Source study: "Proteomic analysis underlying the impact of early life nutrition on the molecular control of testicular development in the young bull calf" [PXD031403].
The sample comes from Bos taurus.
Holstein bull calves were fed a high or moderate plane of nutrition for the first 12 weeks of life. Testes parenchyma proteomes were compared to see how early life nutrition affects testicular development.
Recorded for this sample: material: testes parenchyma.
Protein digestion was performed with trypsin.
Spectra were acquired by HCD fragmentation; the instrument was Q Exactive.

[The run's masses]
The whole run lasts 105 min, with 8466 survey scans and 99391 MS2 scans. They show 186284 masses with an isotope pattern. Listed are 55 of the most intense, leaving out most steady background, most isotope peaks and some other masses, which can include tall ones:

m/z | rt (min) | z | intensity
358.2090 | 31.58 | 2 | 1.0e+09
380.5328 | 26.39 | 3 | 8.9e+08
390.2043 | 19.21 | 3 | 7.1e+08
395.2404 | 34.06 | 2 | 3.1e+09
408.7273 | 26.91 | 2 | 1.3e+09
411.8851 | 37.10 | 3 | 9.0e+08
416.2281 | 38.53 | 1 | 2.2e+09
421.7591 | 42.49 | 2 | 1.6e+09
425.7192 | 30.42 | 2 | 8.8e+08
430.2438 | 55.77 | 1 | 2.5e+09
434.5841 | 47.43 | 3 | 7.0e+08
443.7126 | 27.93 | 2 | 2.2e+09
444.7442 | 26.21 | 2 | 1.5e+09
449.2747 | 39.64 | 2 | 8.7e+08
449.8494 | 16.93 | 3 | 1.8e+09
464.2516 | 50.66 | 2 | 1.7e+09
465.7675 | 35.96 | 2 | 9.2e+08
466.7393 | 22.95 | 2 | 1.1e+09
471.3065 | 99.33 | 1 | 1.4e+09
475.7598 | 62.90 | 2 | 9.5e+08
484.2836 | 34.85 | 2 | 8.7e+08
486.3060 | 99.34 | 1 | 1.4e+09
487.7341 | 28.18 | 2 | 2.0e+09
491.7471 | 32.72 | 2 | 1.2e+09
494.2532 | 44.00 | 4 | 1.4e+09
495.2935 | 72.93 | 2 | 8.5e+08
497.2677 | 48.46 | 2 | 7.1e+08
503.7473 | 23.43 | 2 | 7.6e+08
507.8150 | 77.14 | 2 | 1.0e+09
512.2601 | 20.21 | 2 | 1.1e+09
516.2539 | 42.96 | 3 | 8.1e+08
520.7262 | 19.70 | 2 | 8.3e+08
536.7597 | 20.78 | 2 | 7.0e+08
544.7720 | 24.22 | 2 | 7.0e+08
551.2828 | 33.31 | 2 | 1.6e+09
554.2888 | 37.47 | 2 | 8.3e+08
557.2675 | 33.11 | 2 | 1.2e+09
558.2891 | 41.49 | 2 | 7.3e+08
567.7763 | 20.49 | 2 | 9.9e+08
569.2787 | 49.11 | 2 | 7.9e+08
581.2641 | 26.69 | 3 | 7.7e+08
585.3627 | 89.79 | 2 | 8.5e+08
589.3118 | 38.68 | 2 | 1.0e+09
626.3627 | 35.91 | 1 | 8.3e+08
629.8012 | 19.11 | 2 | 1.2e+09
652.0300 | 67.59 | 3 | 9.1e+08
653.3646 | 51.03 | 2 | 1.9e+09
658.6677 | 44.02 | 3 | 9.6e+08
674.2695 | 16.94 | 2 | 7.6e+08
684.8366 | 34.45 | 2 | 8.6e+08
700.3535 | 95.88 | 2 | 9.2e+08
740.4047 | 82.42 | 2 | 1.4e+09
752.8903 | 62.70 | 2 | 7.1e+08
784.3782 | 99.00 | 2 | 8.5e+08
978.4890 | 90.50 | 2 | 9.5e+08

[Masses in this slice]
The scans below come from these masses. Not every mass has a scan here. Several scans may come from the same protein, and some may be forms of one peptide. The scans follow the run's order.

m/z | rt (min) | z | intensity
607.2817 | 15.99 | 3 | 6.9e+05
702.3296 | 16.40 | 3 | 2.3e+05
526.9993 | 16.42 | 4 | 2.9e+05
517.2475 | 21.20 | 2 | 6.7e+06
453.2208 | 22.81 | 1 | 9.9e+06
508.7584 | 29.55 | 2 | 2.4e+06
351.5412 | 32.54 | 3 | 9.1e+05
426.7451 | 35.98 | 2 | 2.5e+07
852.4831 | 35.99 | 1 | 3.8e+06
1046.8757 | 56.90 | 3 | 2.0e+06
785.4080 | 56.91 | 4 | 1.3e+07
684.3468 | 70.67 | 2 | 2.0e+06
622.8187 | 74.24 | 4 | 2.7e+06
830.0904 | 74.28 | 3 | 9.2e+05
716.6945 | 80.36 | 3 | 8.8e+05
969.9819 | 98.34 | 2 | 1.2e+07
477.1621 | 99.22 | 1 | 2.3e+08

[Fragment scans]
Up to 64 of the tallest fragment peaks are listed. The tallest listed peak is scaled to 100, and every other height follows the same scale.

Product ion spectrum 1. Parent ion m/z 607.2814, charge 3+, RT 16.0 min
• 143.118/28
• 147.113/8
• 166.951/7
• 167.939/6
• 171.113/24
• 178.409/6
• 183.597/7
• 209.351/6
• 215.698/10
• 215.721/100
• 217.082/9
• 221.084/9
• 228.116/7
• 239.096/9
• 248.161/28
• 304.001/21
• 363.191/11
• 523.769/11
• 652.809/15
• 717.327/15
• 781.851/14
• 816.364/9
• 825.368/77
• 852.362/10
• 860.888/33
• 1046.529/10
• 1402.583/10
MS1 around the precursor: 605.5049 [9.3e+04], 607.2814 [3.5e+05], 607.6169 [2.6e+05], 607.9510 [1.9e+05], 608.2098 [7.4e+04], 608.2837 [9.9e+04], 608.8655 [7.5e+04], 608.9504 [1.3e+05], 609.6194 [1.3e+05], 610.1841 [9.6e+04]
Peak labels:
- 143.118: a2
- 147.113: y1
- 171.113: b2
- 217.082: internal SE
- 248.161: y2
- 363.191: y3
- 523.769: y9²⁺
- 652.809: y11²⁺
- 717.327: y12²⁺
- 781.851: y13²⁺
- 816.364: y14-H2O²⁺
- 825.368: y14²⁺
- 860.888: y15²⁺
- 1046.529: y9
Candidate: VASEEEEPRQSSQDTK
Confidence in the match: 99%

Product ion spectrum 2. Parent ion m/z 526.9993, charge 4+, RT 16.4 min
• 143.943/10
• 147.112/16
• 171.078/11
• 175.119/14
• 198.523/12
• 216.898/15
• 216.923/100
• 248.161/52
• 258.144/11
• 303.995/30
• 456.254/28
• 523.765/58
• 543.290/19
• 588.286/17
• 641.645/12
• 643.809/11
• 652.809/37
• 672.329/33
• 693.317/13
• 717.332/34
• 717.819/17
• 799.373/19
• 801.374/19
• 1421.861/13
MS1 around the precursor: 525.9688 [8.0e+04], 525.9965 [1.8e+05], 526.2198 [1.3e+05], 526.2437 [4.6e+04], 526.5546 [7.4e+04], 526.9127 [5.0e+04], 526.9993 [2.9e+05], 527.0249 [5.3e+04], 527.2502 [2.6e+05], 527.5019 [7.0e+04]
Compared with scan 1, this peptide measures about 285.15 Da heavier. Recurring here: scan 1's y1, y2, y9²⁺, y11²⁺ and y12²⁺. Shifted by that mass: that scan's b2 to 456.254 (b4 here).
Peak labels:
- 147.112: y1
- 248.161: y2
- 258.144: internal VAS
- 456.254: b4
- 523.765: y9²⁺
- 543.290: b5
- 588.286: y10²⁺
- 643.809: y11-H2O²⁺
- 652.809: y11²⁺
- 672.329: b6
- 717.332: y12²⁺
- 801.374: b7
Candidate: ERVASEEEEPRQSSQDTK
Confidence in the match: 90%

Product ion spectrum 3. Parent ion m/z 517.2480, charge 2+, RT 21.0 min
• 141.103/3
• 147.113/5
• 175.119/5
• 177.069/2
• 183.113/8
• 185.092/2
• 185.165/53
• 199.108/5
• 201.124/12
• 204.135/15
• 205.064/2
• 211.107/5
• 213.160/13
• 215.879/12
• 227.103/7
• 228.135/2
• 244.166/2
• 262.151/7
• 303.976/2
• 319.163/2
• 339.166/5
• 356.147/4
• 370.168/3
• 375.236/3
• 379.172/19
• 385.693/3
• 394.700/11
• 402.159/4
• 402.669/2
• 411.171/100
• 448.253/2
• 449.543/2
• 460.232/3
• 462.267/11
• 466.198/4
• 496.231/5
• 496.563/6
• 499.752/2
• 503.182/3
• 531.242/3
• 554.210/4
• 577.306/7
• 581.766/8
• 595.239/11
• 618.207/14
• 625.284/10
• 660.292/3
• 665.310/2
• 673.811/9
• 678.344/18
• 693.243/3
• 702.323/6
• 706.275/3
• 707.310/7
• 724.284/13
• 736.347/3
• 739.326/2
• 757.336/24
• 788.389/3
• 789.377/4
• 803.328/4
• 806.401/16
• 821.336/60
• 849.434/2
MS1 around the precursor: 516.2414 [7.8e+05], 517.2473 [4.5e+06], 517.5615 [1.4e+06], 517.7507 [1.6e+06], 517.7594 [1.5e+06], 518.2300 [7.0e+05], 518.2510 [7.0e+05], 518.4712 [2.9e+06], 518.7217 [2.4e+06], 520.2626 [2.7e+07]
Peak labels:
- 147.113: y1
- 185.165: a2
- 199.108: internal PE-CO
- 204.135: y2
- 213.160: b2
- 227.103: internal PE
- 319.163: y3
- 356.147: internal PEE
- 379.172: y7-CH4SO²⁺
- 411.171: y7²⁺
- 466.198: y4
- 503.182: internal PEEM(ox)
- 531.242: y5-CH4SO
- 595.239: y5
- 618.207: internal PEEM(ox)N(deam)
- 706.275: y6-H2O
- 724.284: y6
- 757.336: y7-CH4SO
- 803.328: y7-H2O
- 821.336: y7
Candidate: VIPEEM(ox)N(deam)GK
Confidence in the match: 99%

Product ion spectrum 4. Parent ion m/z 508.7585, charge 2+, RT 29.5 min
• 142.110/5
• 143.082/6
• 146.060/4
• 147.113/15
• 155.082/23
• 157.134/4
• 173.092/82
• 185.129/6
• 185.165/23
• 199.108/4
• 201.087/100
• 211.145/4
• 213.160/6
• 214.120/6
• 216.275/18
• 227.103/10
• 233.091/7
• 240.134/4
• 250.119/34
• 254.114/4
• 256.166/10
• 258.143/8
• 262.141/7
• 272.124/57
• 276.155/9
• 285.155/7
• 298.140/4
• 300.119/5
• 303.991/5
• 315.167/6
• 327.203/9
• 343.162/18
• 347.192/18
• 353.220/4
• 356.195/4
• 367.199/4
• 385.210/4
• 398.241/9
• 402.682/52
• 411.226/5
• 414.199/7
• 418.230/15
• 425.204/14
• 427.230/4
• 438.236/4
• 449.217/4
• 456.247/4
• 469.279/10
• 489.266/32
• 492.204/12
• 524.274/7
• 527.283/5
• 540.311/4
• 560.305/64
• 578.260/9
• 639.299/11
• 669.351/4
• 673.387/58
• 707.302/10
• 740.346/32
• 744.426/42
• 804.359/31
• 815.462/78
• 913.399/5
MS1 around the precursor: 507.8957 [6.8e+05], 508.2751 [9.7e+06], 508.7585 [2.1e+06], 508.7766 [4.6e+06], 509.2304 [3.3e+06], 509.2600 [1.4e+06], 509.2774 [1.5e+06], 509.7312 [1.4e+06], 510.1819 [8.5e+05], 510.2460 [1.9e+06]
Relative to scan 3, the neutral mass is about 16.98 Da lighter. Shared peaks include that scan's b2 and y1. Moved by the same mass, divided by the ion's charge: scan 3's y4 to 449.217, y5 to 578.260, y6 to 707.302, y7 to 804.359, y7²⁺ to 402.682.
Peak labels:
- 147.113: y1
- 185.165: a2
- 213.160: b2
- 402.682: y7²⁺
- 449.217: y4
- 578.260: y5
- 707.302: y6
- 804.359: y7
Candidate: VIPEEMNGK
Confidence in the match: 90%
Probably mixed in: AEAALAAAAEK (2+), giving b2 201.087, b3 272.124, y2 276.155, b4 343.162, y3 347.192, y4 418.230, b5 456.247, y5 489.266, b6 527.283, y6 560.305, y7 673.387, y8 744.426, y9 815.462

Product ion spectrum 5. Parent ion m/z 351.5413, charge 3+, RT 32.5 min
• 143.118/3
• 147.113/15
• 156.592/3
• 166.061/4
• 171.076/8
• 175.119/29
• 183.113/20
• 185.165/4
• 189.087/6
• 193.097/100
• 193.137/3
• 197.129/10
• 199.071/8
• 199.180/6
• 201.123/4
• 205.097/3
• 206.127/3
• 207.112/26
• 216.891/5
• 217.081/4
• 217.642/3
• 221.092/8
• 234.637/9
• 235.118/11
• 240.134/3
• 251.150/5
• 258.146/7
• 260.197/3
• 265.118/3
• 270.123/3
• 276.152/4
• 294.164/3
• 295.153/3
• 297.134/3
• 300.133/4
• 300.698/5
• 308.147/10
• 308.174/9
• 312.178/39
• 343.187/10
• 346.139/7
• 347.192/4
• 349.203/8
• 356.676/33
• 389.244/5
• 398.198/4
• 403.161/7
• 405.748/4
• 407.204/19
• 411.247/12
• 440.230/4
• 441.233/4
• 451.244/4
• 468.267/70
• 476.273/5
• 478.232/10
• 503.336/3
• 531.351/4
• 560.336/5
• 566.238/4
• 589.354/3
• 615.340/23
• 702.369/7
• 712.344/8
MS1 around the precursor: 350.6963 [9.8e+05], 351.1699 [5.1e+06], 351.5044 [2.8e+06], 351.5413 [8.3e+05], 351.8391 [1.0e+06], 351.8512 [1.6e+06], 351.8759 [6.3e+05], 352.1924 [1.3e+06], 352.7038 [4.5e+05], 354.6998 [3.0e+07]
Peak labels:
- 147.113: y1
- 260.197: y2
- 349.203: y6²⁺
- 405.748: y7²⁺
- 560.336: y5
Candidate: EILHAQTLK
Confidence in the match: 65%
Lower-ranked matches: TLHAQIIEK [25%]
The evidence is split between these peptides.

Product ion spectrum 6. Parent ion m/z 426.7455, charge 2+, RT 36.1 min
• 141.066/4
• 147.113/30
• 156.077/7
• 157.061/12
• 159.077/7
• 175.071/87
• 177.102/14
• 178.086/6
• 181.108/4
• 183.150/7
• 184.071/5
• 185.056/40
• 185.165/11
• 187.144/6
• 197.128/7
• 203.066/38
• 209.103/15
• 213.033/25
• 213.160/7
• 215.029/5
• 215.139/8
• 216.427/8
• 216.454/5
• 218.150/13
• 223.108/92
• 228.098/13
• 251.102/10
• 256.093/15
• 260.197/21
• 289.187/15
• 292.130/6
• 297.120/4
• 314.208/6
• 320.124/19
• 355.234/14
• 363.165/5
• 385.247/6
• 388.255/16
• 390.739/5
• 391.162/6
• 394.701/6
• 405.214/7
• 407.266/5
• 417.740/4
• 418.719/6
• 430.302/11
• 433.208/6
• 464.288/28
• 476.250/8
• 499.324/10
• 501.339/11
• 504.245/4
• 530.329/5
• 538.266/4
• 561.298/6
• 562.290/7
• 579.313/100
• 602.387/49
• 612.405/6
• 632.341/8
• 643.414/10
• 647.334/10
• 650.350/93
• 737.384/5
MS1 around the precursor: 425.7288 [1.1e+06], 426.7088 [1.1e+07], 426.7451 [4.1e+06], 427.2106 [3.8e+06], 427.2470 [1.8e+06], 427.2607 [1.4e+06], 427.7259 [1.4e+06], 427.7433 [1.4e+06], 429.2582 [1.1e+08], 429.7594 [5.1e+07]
Peak labels:
- 147.113: y1
- 218.150: y2
- 223.108: a2
- 251.102: b2
- 289.187: y3
- 314.208: internal TLV
- 355.234: internal LVAA
- 385.247: internal TLVA
- 388.255: y4
- 417.740: precursor-H2O²⁺
- 501.339: y5
- 602.387: y6
Candidate: SYTLVAAK
Confidence in the match: 99%

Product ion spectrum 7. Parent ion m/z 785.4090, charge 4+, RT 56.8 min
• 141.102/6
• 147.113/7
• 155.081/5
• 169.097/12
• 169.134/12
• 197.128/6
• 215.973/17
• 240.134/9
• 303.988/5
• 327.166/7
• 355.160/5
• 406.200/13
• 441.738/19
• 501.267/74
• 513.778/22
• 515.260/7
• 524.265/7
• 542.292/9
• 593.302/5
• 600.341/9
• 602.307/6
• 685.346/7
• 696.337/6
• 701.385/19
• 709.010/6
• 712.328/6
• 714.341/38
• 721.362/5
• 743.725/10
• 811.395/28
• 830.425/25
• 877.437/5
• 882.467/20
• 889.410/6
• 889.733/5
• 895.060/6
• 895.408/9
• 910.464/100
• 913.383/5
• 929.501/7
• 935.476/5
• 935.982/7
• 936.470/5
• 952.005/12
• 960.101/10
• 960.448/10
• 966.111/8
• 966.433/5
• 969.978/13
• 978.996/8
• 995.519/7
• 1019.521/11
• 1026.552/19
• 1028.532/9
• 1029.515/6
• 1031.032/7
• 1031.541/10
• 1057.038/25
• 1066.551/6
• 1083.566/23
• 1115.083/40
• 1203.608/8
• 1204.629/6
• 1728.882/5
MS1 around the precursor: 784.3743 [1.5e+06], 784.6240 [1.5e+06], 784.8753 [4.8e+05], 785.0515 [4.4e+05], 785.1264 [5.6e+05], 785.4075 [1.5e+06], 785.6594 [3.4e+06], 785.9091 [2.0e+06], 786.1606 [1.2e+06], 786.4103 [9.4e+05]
Peak labels:
- 141.102: internal PA-CO
- 147.113: y1
- 155.081: internal GP
- 169.097: internal PA
- 169.134: internal PV-CO
- 197.128: internal PV
- 240.134: internal PAA
- 327.166: internal PAAS
- 355.160: internal PQE
- 406.200: b7²⁺
- 501.267: y4
- 513.778: y9²⁺
- 542.292: y10²⁺
- 600.341: y5
- 696.337: b6-H2O
- 701.385: y6
- 714.341: b6
- 743.725: y23³⁺
- 811.395: b7
- 830.425: y7
- 882.467: a8
- 910.464: b8
- 929.501: y8
- 935.476: b19²⁺
- 935.982: b19²⁺ iso1
- 952.005: y19²⁺
- 969.978: b20-H2O²⁺
- 978.996: b20²⁺
- 995.519: y20²⁺
- 1019.521: b21-H2O²⁺
- 1026.552: y9
- 1028.532: b21²⁺
- 1031.032: y21²⁺
- 1031.541: y21²⁺ iso1
- 1057.038: b22²⁺
- 1066.551: y22²⁺
- 1083.566: y10
- 1115.083: y23²⁺
- 1204.629: y25-NH3²⁺
Candidate: VVDREDPVPAASPVTHAGASVGPVETVPQEK
Confidence in the match: 99%

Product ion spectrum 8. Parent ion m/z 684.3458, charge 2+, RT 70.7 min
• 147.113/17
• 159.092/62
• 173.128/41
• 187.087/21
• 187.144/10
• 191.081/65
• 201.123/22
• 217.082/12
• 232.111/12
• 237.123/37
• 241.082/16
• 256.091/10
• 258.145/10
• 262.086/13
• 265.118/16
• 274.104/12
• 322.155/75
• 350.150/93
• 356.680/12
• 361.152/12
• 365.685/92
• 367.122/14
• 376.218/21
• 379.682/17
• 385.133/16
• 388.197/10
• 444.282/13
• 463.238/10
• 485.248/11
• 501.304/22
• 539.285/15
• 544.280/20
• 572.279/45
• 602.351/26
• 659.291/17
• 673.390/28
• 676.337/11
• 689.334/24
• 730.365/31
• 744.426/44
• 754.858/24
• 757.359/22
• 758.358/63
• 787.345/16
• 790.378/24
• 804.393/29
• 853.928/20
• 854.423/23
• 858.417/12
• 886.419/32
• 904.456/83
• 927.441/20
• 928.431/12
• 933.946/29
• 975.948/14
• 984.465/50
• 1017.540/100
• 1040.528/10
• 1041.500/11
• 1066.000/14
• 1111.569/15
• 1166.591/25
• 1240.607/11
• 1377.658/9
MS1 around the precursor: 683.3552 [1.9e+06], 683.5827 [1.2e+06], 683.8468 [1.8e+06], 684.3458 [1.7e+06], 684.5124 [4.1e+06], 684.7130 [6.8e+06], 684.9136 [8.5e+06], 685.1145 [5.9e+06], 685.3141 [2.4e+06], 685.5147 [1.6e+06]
Peak labels:
- 147.113: y1
- 159.092: immonium W
- 322.155: a2
- 350.150: b2
- 444.282: y4
- 463.238: b3
- 501.304: y5
- 602.351: y6
- 673.390: y7
- 744.426: y8
- 904.456: y9
- 1017.540: y10
Candidate: YWLC(cam)AATGPSIK picked at isotope +1
Confidence in the match: 90%
Probably mixed in: VDRNSWQEGDTYTC(cam)VVMHEALHNHYTQK (5+), giving y3 376.218, b4 485.248, y4 539.285, b5 572.279, y5 676.337, b6 758.358, b7 886.419, y7 927.441, y8 1040.528, y9 1111.569, y10 1240.607, y11 1377.658

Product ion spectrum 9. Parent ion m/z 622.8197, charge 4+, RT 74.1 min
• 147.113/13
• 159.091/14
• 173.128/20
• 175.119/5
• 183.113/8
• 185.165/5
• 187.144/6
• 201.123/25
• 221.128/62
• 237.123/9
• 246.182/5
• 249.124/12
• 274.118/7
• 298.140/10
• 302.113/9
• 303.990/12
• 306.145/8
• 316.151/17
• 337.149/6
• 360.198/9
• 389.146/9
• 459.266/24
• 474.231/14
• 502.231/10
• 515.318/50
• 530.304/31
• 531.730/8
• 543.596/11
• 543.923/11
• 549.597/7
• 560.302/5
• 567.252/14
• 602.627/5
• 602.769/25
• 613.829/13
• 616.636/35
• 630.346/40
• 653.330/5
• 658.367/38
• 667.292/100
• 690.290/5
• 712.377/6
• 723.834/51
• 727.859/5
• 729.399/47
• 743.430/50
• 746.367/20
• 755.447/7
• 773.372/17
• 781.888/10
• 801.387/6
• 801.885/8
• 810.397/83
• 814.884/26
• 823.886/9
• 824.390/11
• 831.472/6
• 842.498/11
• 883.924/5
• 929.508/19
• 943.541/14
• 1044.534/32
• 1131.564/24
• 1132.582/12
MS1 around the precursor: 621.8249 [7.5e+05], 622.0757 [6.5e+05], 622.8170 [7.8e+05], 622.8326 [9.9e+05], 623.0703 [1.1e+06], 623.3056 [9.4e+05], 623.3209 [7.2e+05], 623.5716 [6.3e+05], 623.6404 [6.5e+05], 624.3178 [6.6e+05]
Peak labels:
- 175.119: y1
- 360.198: y3
- 459.266: y4
- 530.304: y5
- 531.730: b9²⁺
- 549.597: b15³⁺
- 567.252: b10²⁺
- 602.769: b11²⁺
- 658.367: y6
- 667.292: b12²⁺
- 712.377: y7-NH3
- 723.834: b13²⁺
- 729.399: y7
- 773.372: b14²⁺
- 814.884: b15-H2O²⁺
- 823.886: b15²⁺
- 824.390: b15²⁺ iso1
- 943.541: y9
Candidate: SPRPHNEEDAAELVTIAQAVNAR
Confidence in the match: 99%

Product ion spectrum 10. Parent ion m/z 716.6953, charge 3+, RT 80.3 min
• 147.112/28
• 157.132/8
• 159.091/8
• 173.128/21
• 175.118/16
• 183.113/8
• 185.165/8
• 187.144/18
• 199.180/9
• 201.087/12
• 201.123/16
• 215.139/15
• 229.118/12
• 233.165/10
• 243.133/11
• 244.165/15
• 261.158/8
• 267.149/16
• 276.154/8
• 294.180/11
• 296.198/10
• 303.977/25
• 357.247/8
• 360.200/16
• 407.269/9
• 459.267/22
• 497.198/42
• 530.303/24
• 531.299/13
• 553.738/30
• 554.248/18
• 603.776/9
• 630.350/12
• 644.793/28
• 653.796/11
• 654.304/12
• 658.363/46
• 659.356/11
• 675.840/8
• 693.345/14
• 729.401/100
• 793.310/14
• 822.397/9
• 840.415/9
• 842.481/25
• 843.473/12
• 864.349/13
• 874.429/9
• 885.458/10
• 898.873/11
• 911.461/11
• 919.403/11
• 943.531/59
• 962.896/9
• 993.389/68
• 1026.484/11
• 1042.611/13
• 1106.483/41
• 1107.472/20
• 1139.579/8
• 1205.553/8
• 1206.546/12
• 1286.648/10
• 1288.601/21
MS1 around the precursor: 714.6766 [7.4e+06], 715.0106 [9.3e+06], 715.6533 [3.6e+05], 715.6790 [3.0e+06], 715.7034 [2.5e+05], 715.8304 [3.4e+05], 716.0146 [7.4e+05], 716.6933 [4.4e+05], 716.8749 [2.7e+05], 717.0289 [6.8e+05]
Compared with scan 9, this peptide measures about 340.19 Da lighter. Shared peaks include that scan's y1, y3, y4, y5, y6, y7 and y9. Shifted by that mass, divided by the ion's charge: scan 9's b12²⁺ to 497.198 (b9²⁺ here), b13²⁺ to 553.738 (b10²⁺ here), b15²⁺ to 653.796 (b12²⁺ here).
Peak labels:
- 173.128: internal VT-CO
- 175.118: y1
- 183.113: internal VT-H2O
- 187.144: internal TI-CO
- 201.087: internal AE
- 201.123: internal VT
- 215.139: internal TI
- 243.133: internal EL
- 360.200: y3
- 459.267: y4
- 497.198: b9²⁺
- 530.303: y5
- 553.738: b10²⁺
- 644.793: b12-H2O²⁺
- 653.796: b12²⁺
- 658.363: y6
- 729.401: y7
- 793.310: b7
- 842.481: y8
- 864.349: b8
- 943.531: y9
- 993.389: b9
- 1042.611: y10
- 1106.483: b10
- 1205.553: b11
Candidate: PHNEEDAAELVTIAQAVNAR
Confidence in the match: 99%

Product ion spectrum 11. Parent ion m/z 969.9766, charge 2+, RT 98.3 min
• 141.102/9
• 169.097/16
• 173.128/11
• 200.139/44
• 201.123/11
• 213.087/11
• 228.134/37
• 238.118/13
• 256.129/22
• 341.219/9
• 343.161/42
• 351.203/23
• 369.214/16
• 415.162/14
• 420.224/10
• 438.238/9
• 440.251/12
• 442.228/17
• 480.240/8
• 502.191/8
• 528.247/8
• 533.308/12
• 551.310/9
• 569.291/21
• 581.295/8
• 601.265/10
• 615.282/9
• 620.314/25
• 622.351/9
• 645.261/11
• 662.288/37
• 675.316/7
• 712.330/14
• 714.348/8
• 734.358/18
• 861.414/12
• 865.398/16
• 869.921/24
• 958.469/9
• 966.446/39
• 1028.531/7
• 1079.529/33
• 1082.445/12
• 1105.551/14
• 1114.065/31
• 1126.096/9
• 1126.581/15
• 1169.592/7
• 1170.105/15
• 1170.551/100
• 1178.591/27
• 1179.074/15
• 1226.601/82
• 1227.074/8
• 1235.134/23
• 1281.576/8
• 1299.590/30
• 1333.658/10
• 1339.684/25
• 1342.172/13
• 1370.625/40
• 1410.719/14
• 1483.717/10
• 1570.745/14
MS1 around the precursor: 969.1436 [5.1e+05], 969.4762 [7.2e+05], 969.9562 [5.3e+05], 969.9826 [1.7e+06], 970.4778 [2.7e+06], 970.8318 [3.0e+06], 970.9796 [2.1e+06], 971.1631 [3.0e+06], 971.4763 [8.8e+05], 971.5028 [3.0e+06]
Peak labels:
- 173.128: a2
- 200.139: y2-H2O
- 201.123: b2
- 238.118: internal PAS-H2O
- 256.129: internal PAS
- 341.219: a4
- 351.203: b4-H2O
- 369.214: b4
- 438.238: b5-H2O
- 440.251: internal PASLA
- 480.240: y4
- 528.247: y9-H2O²⁺
- 569.291: internal PASLAE
- 581.295: y5
- 622.351: b7-H2O
- 712.330: y6
- 861.414: y16-NH3²⁺
- 869.921: y16²⁺
- 958.469: y8
- 1170.551: y10
- 1281.576: y11-H2O
- 1299.590: y11
- 1370.625: y12
- 1483.717: y13
- 1570.745: y14
Candidate: SLPASLAEPDFVMTDFAK
Confidence in the match: 99%

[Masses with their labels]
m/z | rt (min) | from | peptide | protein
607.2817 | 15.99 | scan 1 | VASEEEEPRQSSQDTK | RCSD1
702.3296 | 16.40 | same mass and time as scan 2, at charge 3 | ERVASEEEEPRQSSQDTK | RCSD1
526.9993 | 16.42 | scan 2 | ERVASEEEEPRQSSQDTK | RCSD1
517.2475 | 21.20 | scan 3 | VIPEEM(ox)N(deam)GK | EPB41L2
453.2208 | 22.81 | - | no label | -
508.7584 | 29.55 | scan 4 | VIPEEMNGK | EPB41L2
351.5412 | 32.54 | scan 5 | EILHAQTLK (uncertain) | RALGPS2, if the peptide is right
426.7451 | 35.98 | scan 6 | SYTLVAAK | EPB41L2
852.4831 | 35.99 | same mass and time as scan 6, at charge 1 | SYTLVAAK | EPB41L2
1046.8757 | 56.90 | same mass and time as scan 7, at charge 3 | VVDREDPVPAASPVTHAGASVGPVETVPQEK | EPB41L2
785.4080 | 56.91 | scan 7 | VVDREDPVPAASPVTHAGASVGPVETVPQEK | EPB41L2
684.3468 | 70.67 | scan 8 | YWLC(cam)AATGPSIK picked at isotope +1 | RACK1
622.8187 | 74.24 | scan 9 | SPRPHNEEDAAELVTIAQAVNAR | UBA1
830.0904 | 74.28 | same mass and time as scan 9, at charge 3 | SPRPHNEEDAAELVTIAQAVNAR | UBA1
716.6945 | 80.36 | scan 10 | PHNEEDAAELVTIAQAVNAR | UBA1
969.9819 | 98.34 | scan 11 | SLPASLAEPDFVMTDFAK | UBA1
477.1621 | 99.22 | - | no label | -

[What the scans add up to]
- Scans 1 and 2: 2 peptides of RCSD domain containing 1 (RCSD1, A0AAA9TXA5). These scans cover residues 318-335 of its 409 residues.
- Scans 3, 4, 6 and 7: 3 peptides of Protein 4.1 (EPB41L2, A0A3Q1LWK1). These scans cover residues 87-94, 744-752 and 829-859 of its 1046 residues.
- Scans 9, 10 and 11: 3 peptides of Ubiquitin-like modifier-activating enzyme 1 (UBA1, A3KMV5). These scans cover residues 305-322 and 346-368 of its 1058 residues.